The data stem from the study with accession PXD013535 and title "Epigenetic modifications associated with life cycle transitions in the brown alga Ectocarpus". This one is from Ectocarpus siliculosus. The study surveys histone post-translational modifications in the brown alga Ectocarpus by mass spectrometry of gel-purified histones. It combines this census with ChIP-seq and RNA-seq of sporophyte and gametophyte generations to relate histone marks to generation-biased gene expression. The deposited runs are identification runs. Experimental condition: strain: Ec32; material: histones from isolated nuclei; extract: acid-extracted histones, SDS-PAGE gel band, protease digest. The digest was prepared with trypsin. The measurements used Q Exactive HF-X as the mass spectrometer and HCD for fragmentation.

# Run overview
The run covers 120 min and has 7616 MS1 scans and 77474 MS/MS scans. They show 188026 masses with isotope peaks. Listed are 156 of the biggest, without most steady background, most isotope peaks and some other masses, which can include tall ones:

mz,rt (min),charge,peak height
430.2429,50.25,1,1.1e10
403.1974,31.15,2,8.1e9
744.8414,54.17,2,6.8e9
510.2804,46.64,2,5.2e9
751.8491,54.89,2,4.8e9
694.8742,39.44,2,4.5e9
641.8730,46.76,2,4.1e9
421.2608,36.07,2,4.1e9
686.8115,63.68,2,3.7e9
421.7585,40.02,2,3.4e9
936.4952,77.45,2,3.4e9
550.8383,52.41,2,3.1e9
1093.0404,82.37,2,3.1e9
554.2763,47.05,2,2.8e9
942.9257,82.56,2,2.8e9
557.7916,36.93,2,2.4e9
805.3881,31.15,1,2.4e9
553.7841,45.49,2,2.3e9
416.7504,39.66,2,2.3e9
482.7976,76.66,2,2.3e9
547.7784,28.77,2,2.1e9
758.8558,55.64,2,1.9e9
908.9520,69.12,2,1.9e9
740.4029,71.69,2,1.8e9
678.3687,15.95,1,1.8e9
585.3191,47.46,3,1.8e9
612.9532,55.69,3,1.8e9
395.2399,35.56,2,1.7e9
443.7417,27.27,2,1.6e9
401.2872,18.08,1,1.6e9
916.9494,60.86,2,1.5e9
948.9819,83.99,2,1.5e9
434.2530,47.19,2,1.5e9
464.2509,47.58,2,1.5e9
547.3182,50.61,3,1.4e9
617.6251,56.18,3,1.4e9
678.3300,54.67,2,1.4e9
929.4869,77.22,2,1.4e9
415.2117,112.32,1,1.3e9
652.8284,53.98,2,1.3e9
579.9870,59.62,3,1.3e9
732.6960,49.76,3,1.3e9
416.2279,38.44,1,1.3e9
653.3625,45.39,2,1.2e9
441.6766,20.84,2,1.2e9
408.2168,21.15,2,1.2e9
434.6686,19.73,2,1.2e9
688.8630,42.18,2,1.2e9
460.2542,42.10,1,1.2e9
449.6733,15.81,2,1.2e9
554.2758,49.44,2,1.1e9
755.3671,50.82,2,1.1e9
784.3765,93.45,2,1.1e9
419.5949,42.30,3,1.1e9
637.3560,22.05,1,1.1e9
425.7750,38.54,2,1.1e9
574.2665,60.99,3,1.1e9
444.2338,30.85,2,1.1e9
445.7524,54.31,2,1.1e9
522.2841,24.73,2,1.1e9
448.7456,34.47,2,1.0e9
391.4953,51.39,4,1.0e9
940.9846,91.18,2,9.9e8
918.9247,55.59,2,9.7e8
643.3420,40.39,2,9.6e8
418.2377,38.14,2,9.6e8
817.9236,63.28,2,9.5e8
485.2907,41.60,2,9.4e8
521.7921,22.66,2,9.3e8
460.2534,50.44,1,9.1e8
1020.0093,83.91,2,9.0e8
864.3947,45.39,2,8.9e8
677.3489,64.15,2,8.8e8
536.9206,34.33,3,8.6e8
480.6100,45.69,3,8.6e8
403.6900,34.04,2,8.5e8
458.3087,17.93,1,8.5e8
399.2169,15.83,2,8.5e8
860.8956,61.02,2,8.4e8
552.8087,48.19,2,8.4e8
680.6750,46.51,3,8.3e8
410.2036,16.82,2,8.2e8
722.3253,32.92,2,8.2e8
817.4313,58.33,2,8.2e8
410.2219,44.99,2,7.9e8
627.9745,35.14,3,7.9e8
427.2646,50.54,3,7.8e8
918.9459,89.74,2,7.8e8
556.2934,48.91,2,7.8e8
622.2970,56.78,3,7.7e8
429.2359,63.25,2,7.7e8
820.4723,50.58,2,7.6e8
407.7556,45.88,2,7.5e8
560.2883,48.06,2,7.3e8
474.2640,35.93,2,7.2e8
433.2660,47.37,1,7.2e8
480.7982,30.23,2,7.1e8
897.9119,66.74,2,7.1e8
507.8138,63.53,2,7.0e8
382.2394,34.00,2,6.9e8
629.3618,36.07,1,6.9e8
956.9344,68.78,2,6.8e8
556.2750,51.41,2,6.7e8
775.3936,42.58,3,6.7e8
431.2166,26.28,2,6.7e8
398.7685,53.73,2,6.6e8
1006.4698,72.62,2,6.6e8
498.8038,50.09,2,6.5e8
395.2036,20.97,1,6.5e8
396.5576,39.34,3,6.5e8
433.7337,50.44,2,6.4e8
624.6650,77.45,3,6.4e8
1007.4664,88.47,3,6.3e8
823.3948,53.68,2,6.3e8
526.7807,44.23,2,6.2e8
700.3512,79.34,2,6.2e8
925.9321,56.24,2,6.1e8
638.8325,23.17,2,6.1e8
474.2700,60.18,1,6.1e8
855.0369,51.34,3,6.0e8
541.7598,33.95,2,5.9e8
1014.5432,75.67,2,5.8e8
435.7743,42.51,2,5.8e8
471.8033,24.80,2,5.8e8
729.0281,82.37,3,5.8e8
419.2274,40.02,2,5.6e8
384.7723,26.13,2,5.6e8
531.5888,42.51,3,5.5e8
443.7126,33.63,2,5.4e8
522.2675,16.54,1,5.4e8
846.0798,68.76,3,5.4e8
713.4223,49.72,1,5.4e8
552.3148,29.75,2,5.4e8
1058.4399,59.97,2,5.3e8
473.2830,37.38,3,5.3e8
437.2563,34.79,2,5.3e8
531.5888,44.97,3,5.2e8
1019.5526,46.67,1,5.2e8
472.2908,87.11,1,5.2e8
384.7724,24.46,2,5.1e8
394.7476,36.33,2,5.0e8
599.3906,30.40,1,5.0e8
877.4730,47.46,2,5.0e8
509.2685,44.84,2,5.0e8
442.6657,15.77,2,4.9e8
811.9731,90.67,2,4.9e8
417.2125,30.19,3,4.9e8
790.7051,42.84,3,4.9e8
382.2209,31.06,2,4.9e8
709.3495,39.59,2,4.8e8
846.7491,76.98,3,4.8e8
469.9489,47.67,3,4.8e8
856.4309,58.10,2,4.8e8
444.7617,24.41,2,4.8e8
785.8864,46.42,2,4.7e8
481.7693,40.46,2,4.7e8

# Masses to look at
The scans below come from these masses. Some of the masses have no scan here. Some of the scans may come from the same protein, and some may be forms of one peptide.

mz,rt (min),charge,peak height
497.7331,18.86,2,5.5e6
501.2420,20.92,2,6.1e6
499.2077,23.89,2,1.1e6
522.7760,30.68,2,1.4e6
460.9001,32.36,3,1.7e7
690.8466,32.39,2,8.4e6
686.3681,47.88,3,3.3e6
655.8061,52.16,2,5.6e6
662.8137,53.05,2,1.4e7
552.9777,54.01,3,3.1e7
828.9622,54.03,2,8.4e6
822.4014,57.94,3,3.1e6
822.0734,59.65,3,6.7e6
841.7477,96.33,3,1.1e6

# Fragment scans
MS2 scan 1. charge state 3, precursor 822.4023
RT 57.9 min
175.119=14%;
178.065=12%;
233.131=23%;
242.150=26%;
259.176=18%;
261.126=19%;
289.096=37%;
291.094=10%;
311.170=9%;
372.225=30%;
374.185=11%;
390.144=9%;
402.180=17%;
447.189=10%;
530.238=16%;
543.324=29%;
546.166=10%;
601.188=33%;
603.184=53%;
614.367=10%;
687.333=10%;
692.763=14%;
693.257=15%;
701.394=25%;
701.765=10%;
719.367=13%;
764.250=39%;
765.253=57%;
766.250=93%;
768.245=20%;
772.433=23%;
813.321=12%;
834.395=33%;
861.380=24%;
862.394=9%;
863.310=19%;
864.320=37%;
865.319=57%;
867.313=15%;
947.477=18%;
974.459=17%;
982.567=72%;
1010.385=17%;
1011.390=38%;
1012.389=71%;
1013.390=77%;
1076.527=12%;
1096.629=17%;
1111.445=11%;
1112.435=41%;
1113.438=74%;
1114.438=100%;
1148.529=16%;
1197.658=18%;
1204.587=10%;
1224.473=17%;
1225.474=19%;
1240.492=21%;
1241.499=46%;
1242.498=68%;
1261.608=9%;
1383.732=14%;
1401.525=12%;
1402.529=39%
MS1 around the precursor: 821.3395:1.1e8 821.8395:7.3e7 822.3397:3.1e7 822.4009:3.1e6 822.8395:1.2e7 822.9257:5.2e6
Proposed sequence: FRTQEEAQSAIQELN[+0.9840]GTELGSR (high)
From: RRM domain-containing protein (Esi_0174_0047, D8LGN3)
Fragment assignments: 834.395 [y_8] | 947.477 [y_9] | 530.238 [b_9-H2O++] | 1148.529 [b_10] | 175.119 [y_1] | 719.367 [y_7] | 1076.527 [y_10] | 1204.587 [y_11] | 862.394 [b_7] | 1261.608 [b_11]

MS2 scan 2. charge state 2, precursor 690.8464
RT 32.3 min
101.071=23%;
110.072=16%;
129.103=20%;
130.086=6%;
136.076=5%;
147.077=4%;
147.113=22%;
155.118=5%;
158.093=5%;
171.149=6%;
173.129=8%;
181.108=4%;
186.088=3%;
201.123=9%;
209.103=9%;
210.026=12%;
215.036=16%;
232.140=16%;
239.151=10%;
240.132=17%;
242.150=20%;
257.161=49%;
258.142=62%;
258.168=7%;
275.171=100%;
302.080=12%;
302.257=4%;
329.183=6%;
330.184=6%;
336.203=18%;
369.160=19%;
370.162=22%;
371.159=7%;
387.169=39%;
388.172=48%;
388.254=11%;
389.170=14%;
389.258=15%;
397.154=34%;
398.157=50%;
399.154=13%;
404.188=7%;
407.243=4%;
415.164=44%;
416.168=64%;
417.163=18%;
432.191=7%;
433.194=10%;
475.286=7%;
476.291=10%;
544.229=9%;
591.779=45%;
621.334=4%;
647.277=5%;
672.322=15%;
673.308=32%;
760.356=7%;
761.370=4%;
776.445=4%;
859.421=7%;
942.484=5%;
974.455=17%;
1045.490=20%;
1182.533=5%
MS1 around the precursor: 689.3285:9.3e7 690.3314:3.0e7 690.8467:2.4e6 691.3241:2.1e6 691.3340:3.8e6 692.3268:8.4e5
Proposed sequence: VVHADVLQDGDGR (very high)
From: RRM domain-containing protein (Esi_0174_0047, D8LGN3)
Fragment assignments: 591.779 [y_11++] | 101.071 [imm(Q)] | 1045.490 [y_10] | 336.203 [b_3] | 974.455 [y_9] | 110.072 [imm(H)] | 232.140 [y_2] | 859.421 [y_8] | 404.188 [y_4] | 760.356 [y_7] | 171.149 [a_2] | 158.093 [y_1-NH3] | 647.277 [y_6] | 407.243 [b_4] | 621.334 [b_6]

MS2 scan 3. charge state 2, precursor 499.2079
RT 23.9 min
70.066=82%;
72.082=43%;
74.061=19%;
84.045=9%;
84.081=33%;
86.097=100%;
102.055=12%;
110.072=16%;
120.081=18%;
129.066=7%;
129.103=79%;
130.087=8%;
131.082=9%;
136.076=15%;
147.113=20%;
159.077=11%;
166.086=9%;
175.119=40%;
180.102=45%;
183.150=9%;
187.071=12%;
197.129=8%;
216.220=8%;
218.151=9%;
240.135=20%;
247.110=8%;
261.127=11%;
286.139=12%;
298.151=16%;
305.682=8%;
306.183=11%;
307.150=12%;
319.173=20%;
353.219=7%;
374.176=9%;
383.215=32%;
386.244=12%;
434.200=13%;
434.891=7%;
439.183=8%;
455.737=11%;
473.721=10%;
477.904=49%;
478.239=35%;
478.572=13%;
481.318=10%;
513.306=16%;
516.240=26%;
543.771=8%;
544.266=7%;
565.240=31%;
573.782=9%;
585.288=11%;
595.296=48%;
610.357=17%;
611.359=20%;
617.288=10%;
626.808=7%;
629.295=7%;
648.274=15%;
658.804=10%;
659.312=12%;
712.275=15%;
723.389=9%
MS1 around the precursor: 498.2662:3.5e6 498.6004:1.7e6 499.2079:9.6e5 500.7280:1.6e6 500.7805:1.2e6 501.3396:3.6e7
Proposed sequence: ADVM[+15.9949]MDGSR (very high)
From: RRM domain-containing protein (Esi_0174_0047, D8LGN3)
Fragment assignments: 72.082 [imm(V)] | 175.119 [y_1] | 565.240 [y_5] | 319.173 [y_3] | 712.275 [y_6] | 648.274 [y_6-CH4SO] | 434.200 [y_4] | 187.071 [b_2] | 286.139 [b_3] | 159.077 [a_2]

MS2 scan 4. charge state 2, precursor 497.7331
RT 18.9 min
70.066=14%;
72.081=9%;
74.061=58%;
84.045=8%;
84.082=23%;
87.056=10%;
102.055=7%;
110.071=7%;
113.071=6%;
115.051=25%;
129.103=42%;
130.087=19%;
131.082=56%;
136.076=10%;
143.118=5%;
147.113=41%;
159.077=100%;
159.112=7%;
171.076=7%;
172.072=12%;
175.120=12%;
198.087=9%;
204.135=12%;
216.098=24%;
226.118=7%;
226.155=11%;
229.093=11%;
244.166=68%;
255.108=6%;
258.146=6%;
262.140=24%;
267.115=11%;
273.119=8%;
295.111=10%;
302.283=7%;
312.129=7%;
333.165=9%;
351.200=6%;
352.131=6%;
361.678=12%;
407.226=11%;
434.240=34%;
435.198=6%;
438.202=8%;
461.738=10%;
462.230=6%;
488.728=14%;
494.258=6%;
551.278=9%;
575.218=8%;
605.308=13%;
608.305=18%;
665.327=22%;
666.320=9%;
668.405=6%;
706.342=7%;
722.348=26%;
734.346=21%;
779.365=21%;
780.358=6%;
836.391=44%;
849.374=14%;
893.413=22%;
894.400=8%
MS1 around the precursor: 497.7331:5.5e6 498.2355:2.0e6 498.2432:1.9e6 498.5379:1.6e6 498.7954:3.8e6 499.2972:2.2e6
Proposed sequence: TGGGGGGGSYPK (very high)
From: RRM domain-containing protein (Esi_0174_0047, D8LGN3)
Fragment assignments: 159.077 [b_2] | 244.166 [y_2] | 74.061 [a_1] | 131.082 [a_2] | 836.391 [y_10] | 129.103 [y_1-H2O] | 147.113 [y_1] | 722.348 [y_8] | 115.051 [internal GG] | 216.098 [b_3] | 84.082 [imm(K-NH3)] | 665.327 [y_7] | 893.413 [y_11] | 779.365 [y_9] | 130.087 [y_1-NH3] | 608.305 [y_6] | 488.728 [p-H2O++] | 70.066 [imm(P)] | 172.072 [internal GGG] | 361.678 [y_8++] | 229.093 [internal GGGG] | 407.226 [y_3] | 226.155 [y_2-H2O] | 87.056 [internal GG-CO] | 136.076 [imm(Y)] | 551.278 [y_5] | 198.087 [b_3-H2O] | 333.165 [y_7++] | 273.119 [b_4] | 438.202 [y_11-H2O++] | 312.129 [b_5-H2O] | 255.108 [b_4-H2O] | 494.258 [y_4]

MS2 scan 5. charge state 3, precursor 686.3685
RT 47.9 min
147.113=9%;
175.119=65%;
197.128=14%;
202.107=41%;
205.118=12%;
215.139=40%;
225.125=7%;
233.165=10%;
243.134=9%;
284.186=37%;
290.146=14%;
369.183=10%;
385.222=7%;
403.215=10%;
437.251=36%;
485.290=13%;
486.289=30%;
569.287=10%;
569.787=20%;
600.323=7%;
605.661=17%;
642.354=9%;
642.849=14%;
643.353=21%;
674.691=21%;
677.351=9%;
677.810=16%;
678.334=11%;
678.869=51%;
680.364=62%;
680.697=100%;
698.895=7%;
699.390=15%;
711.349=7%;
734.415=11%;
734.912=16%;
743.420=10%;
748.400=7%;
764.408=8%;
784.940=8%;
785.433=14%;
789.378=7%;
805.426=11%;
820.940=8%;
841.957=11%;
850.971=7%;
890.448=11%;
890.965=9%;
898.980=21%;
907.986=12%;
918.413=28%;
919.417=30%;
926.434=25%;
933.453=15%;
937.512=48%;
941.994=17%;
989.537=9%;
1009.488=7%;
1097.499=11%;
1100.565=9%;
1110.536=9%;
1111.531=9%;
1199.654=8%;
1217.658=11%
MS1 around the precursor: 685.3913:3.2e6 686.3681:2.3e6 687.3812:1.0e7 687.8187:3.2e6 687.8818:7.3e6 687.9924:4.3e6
Proposed sequence: ELNNTALGGRPIFVREDR (high)
From: RRM domain-containing protein (Esi_0174_0047, D8LGN3)
Fragment assignments: 680.697 [p-NH3+++] | 175.119 [y_1] | 680.364 [p-H2O+++] | 215.139 [a_2] | 898.980 [y_16-H2O++] | 643.353 [y_17+++] | 941.994 [b_17++] | 605.661 [y_16+++] | 734.912 [y_13-NH3++] | 699.390 [y_12-NH3++] | 290.146 [y_2] | 785.433 [y_14-NH3++] | 642.849 [y_11-NH3++] | 907.986 [y_16++] | 734.415 [y_13-H2O++] | 841.957 [y_15-H2O++] | 743.420 [y_13++] | 642.354 [y_11-H2O++] | 243.134 [b_2] | 784.940 [y_14-H2O++] | 698.895 [y_12-H2O++] | 225.125 [b_2-H2O] | 385.222 [internal VRE] | 850.971 [y_15++]

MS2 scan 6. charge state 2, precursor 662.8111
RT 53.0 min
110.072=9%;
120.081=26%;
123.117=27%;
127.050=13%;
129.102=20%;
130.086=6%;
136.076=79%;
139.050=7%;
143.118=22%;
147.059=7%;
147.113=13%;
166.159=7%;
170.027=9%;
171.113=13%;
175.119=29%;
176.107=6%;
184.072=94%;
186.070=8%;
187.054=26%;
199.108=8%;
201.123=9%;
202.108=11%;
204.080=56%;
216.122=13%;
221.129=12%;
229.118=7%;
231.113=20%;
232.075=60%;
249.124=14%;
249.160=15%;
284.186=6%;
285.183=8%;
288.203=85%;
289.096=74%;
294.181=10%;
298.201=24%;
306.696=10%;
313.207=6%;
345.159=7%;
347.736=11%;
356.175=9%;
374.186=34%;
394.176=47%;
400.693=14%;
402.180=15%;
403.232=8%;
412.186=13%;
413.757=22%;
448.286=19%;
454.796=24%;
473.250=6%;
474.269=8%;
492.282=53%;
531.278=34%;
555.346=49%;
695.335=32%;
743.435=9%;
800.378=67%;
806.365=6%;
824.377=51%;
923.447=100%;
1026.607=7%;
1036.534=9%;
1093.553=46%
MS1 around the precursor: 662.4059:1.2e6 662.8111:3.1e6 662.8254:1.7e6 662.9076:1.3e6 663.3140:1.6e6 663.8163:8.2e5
Proposed sequence: GC[+71.0371]GIVEYEDIR (moderate)
From: RRM domain-containing protein (Esi_0174_0047, D8LGN3), if the peptide is right
Fragment assignments: 923.447 [y_7] | 288.203 [y_2] | 136.076 [imm(Y)] | 289.096 [b_3] | 232.075 [b_2] | 204.080 [a_2] | 824.377 [y_6] | 1093.553 [y_9] | 374.186 [a_4] | 695.335 [y_5] | 175.119 [y_1] | 143.118 [internal GI-CO] | 402.180 [b_4] | 171.113 [internal GI] | 1036.534 [y_8] | 201.123 [internal VE-CO] | 403.232 [y_3] | 345.159 [internal C[+71.0371]GI] | 229.118 [internal VE] | 806.365 [y_6-H2O]

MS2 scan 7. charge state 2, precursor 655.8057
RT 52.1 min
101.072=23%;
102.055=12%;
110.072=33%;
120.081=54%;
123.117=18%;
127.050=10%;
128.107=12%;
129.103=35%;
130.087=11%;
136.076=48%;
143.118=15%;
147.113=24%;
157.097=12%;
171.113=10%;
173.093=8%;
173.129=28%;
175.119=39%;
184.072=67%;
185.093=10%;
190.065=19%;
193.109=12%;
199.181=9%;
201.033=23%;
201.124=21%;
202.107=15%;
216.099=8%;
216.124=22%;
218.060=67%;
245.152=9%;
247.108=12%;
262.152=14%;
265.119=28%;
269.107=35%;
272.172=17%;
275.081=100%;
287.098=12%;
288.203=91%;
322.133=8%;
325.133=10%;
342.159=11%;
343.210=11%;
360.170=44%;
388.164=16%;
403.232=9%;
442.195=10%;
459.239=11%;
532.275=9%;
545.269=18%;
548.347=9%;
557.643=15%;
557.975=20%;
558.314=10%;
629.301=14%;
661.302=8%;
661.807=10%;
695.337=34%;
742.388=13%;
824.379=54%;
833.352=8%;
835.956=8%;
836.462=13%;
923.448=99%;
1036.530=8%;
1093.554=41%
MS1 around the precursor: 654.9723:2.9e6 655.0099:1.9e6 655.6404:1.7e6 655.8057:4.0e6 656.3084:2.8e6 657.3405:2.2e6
Proposed sequence: GC[+57.0215]GIVEYEDIR (very high)
From: RRM domain-containing protein (Esi_0174_0047, D8LGN3)
Fragment assignments: 275.081 [b_3] | 923.448 [y_7] | 288.203 [y_2] | 218.060 [b_2] | 824.379 [y_6] | 136.076 [imm(Y)] | 360.170 [a_4] | 1093.554 [y_9] | 175.119 [y_1] | 695.337 [y_5] | 190.065 [a_2] | 388.164 [b_4] | 143.118 [internal GI-CO] | 102.055 [imm(E)] | 171.113 [internal GI] | 403.232 [y_3] | 532.275 [y_4] | 1036.530 [y_8]

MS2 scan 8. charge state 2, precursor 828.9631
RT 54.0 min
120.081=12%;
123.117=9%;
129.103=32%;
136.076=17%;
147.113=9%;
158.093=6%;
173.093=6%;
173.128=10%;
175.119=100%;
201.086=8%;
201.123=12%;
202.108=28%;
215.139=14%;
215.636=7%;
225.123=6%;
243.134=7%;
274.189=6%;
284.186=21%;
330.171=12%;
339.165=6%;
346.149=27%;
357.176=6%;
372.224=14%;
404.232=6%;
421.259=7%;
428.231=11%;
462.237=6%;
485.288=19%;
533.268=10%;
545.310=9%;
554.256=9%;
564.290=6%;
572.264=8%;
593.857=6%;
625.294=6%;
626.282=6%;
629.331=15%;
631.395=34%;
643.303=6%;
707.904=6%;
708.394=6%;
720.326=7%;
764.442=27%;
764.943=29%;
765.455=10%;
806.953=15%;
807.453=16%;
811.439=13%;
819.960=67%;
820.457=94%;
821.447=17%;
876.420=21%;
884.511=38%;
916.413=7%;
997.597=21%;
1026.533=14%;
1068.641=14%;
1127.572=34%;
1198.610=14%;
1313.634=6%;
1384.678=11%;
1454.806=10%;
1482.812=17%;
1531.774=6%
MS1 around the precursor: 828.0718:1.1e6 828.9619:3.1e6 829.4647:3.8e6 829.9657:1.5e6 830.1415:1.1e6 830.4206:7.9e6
Compared with scan 5, the neutral mass is about 400.17 Da lighter. The peaks in common include that scan's b_2 and y_1. Shifted by that mass, divided by the ion's charge: scan 5's y_16++ to 707.904 (y_13++ here).
Proposed sequence: ELNNTALGGRPIFVR (very high)
From: RRM domain-containing protein (Esi_0174_0047, D8LGN3)
Fragment assignments: 175.119 [y_1] | 820.457 [p-NH3++] | 819.960 [p-H2O++] | 884.511 [y_8-NH3] | 631.395 [y_5] | 764.943 [y_14++ isotope] | 764.442 [y_14++] | 997.597 [y_9-NH3] | 1482.812 [b_14] | 1026.533 [b_10] | 215.139 [a_2] | 1068.641 [y_10-NH3] | 120.081 [imm(F)] | 1454.806 [a_14] | 554.256 [b_5-H2O] | 572.264 [b_5] | 243.134 [b_2] | 421.259 [y_3] | 339.165 [b_3-H2O] | 173.093 [internal TA] | 626.282 [b_6-NH3] | 404.232 [y_3-NH3] | 158.093 [y_1-NH3] | 357.176 [b_3] | 274.189 [y_2] | 707.904 [y_13++] | 593.857 [y_11++] | 225.123 [b_2-H2O] | 643.303 [b_6] | 625.294 [b_6-H2O]

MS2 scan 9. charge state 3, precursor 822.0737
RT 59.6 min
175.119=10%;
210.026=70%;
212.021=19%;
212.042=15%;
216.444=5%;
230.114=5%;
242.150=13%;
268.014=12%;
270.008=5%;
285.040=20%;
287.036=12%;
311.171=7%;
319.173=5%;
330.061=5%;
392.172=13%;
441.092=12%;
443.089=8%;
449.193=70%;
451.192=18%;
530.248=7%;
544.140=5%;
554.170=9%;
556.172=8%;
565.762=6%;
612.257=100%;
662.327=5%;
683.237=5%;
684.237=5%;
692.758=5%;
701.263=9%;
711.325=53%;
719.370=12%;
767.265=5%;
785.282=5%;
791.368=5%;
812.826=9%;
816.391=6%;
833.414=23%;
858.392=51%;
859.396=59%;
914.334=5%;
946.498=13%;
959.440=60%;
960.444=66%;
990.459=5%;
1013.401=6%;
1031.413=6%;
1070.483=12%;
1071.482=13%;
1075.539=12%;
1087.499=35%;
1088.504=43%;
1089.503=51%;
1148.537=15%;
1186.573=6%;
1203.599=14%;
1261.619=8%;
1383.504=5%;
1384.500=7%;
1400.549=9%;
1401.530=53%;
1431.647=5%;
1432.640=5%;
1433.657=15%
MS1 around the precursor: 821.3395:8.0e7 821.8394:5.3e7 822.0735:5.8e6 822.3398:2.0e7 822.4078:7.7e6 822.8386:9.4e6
Against scan 1, this peptide measures about 0.99 Da lighter. Recurring here: that scan's b_10, b_11, y_1 and y_7. Shifted by that mass: scan 1's y_8 to 833.414, y_9 to 946.498, y_10 to 1075.539, y_11 to 1203.599.
Proposed sequence: FRTQEEAQSAIQELNGTELGSR (high)
From: RRM domain-containing protein (Esi_0174_0047, D8LGN3)
Fragment assignments: 833.414 [y_8] | 1148.537 [b_10] | 1203.599 [y_11] | 946.498 [y_9] | 719.370 [y_7] | 1075.539 [y_10] | 175.119 [y_1] | 1261.619 [b_11] | 530.248 [b_9-H2O++] | 1186.573 [y_11-NH3] | 565.762 [b_10-H2O++] | 662.327 [b_5] | 990.459 [b_8] | 791.368 [b_6] | 319.173 [y_3]

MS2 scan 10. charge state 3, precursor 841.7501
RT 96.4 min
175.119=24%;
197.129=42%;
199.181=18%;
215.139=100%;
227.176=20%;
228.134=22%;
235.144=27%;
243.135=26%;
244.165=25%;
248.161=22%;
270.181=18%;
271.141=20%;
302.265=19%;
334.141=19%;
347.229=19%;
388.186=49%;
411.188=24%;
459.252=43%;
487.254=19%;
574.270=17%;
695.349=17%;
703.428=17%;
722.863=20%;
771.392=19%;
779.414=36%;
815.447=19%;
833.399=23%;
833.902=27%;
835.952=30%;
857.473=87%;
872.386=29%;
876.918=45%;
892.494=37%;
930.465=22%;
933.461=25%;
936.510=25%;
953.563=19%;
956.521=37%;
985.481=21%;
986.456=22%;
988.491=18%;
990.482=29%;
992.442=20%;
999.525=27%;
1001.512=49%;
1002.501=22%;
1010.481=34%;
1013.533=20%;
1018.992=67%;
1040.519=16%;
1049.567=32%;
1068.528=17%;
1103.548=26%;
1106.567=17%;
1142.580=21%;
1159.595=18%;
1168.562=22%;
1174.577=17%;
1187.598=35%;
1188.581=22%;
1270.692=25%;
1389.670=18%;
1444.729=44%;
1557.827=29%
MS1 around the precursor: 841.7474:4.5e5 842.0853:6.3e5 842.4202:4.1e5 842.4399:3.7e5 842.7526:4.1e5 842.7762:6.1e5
Proposed sequence: [-17.0265]-QLYVGNLSFETTWADLKDHFR (very high)
From: RRM domain-containing protein (Esi_0174_0047, D8LGN3)
Fragment assignments: 1018.992 [y_17++] | 1001.512 [y_8] | 388.186 [b_3] | 876.918 [y_14++] | 459.252 [y_3] | 197.129 [a_2] | 1187.598 [y_9] | 1010.481 [y_17-NH3++] | 990.482 [y_16++] | 833.902 [y_13++ isotope] | 933.461 [y_15++] | 175.119 [y_1] | 833.399 [y_13++] | 930.465 [y_7] | 271.141 [internal VGN] | 815.447 [y_6] | 487.254 [b_4] | 771.392 [b_7] | 1389.670 [y_11] | 574.270 [y_4] | 1068.528 [y_18++] | 695.349 [y_11++]

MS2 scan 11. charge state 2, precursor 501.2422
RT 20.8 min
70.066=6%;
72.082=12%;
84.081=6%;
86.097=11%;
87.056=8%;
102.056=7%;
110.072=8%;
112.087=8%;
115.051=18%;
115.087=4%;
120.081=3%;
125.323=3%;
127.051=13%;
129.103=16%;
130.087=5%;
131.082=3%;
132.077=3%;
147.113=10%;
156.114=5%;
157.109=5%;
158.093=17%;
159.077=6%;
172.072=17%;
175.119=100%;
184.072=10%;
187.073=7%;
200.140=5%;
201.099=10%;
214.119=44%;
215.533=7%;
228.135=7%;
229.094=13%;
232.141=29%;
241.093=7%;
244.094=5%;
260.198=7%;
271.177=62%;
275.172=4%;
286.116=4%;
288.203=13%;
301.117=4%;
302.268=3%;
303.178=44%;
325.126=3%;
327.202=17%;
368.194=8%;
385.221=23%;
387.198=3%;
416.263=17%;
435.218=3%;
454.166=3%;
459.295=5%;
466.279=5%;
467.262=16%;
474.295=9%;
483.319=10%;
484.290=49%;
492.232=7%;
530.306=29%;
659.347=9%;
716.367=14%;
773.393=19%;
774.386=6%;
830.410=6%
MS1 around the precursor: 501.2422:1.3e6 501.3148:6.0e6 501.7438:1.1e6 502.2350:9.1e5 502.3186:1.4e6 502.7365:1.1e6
Proposed sequence: GGGGGGENLAGR (very high)
From: RRM domain-containing protein (Esi_0174_0047, D8LGN3)
Fragment assignments: 175.119 [y_1] | 303.178 [y_3] | 232.141 [y_2] | 530.306 [y_5] | 773.393 [y_8] | 115.051 [b_2] | 172.072 [b_3] | 416.263 [y_4] | 158.093 [y_1-NH3] | 716.367 [y_7] | 229.094 [b_4] | 86.097 [imm(L/I)] | 201.099 [a_4] | 659.347 [y_6] | 87.056 [a_2] | 112.087 [imm(R-NH3)] | 492.232 [p-H2O++] | 102.056 [imm(E)] | 187.073 [internal GE] | 228.135 [internal NL] | 159.077 [internal GE-CO] | 830.410 [y_9] | 244.094 [internal EN] | 157.109 [y_1-H2O] | 200.140 [internal NL-CO] | 301.117 [internal GEN] | 286.116 [b_5] | 435.218 [y_10-H2O++] | 325.126 [b_6-H2O] | 387.198 [y_8++] | 454.166 [b_7-H2O]

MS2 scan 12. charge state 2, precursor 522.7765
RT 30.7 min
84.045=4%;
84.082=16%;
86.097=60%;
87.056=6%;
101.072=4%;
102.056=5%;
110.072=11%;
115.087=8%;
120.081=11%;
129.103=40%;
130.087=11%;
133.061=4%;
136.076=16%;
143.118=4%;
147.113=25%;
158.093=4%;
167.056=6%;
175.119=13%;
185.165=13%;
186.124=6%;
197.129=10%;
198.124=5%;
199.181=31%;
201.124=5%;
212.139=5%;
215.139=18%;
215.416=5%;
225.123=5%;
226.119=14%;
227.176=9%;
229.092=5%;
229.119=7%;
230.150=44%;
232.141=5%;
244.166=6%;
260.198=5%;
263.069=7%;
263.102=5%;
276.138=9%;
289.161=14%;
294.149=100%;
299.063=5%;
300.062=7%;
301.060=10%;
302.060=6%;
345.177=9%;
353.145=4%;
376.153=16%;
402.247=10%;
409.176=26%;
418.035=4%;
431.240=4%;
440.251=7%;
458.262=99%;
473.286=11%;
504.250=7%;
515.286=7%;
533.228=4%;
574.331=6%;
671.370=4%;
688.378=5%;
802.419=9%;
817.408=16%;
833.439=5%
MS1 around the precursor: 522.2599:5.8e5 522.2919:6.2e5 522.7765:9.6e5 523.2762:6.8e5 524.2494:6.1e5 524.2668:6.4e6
Proposed sequence: ELNNTALGGR (very high)
From: RRM domain-containing protein (Esi_0174_0047, D8LGN3)
Fragment assignments: 458.262 [y_9++] | 86.097 [imm(L/I)] | 215.139 [a_2] | 289.161 [y_3] | 175.119 [y_1] | 473.286 [y_5] | 402.247 [y_4] | 802.419 [y_8] | 574.331 [y_6] | 87.056 [imm(N)] | 225.123 [b_2-H2O] | 688.378 [y_7] | 102.056 [a_1] | 232.141 [y_2] | 84.045 [imm(E-H2O)] | 158.093 [y_1-NH3]

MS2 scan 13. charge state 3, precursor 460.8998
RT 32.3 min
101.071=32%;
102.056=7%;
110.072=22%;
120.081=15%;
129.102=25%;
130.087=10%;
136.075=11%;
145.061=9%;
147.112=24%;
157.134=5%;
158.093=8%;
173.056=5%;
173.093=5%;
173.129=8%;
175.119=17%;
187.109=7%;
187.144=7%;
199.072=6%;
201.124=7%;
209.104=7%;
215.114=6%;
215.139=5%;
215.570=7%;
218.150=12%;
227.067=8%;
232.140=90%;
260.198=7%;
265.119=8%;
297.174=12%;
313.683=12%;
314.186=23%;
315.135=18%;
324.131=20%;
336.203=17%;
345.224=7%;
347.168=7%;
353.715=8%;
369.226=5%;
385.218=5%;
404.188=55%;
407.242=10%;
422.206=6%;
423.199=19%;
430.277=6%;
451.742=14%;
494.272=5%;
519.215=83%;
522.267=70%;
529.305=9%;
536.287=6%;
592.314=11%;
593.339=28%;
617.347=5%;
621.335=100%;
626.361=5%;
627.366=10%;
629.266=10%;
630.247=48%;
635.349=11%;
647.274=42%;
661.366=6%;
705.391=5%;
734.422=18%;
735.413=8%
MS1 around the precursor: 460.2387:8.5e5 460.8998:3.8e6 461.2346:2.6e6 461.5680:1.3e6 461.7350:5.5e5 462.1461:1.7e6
The same neutral mass as scan 2, in a different charge state and at about the same time. Shared peaks include that scan's b_3, b_4, b_6, y_2, y_4 and y_6.
Proposed sequence: VVHADVLQDGDGR (very high)
From: RRM domain-containing protein (Esi_0174_0047, D8LGN3)
Fragment assignments: 621.335 [b_6] | 232.140 [y_2] | 519.215 [y_5] | 522.267 [b_5] | 404.188 [y_4] | 630.247 [y_6-NH3] | 647.274 [y_6] | 101.071 [imm(Q)] | 593.339 [a_6] | 110.072 [imm(H)] | 324.131 [internal HAD] | 423.199 [internal VHAD] | 734.422 [b_7] | 315.135 [y_6-H2O++] | 175.119 [y_1] | 336.203 [b_3] | 407.242 [b_4] | 629.266 [y_6-H2O] | 145.061 [internal DG-CO] | 158.093 [y_1-NH3] | 209.104 [internal HA] | 347.168 [y_3] | 215.114 [y_2-NH3] | 494.272 [a_5] | 173.056 [internal DG]

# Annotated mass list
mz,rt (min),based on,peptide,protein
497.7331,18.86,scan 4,TGGGGGGGSYPK,RRM domain-containing protein (D8LGN3)
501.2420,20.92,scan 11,GGGGGGENLAGR,RRM domain-containing protein (D8LGN3)
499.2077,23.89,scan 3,ADVM[+15.9949]MDGSR,RRM domain-containing protein (D8LGN3)
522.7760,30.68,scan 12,ELNNTALGGR,RRM domain-containing protein (D8LGN3)
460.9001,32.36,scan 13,VVHADVLQDGDGR,RRM domain-containing protein (D8LGN3)
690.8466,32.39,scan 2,VVHADVLQDGDGR,RRM domain-containing protein (D8LGN3)
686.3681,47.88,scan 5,ELNNTALGGRPIFVREDR,RRM domain-containing protein (D8LGN3)
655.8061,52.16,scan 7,GC[+57.0215]GIVEYEDIR,RRM domain-containing protein (D8LGN3)
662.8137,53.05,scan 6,GC[+71.0371]GIVEYEDIR (uncertain),"RRM domain-containing protein (D8LGN3), if the peptide is right"
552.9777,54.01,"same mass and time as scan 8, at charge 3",ELNNTALGGRPIFVR,RRM domain-containing protein (D8LGN3)
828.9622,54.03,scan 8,ELNNTALGGRPIFVR,RRM domain-containing protein (D8LGN3)
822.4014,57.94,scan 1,FRTQEEAQSAIQELN[+0.9840]GTELGSR,RRM domain-containing protein (D8LGN3)
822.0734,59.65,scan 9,FRTQEEAQSAIQELNGTELGSR,RRM domain-containing protein (D8LGN3)
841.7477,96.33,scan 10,[-17.0265]-QLYVGNLSFETTWADLKDHFR,RRM domain-containing protein (D8LGN3)

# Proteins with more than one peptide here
- Scans 1, 2, 3, 4, 5, 7, 8, 9, 10, 11, 12 and 13: 10 peptides of RRM domain-containing protein (Esi_0174_0047, D8LGN3). These scans cover residues 340-352, 355-365, 373-390, 415-447, 455-463, 473-494 and 504-515 of its 555 residues. Scan 6 may belong here too.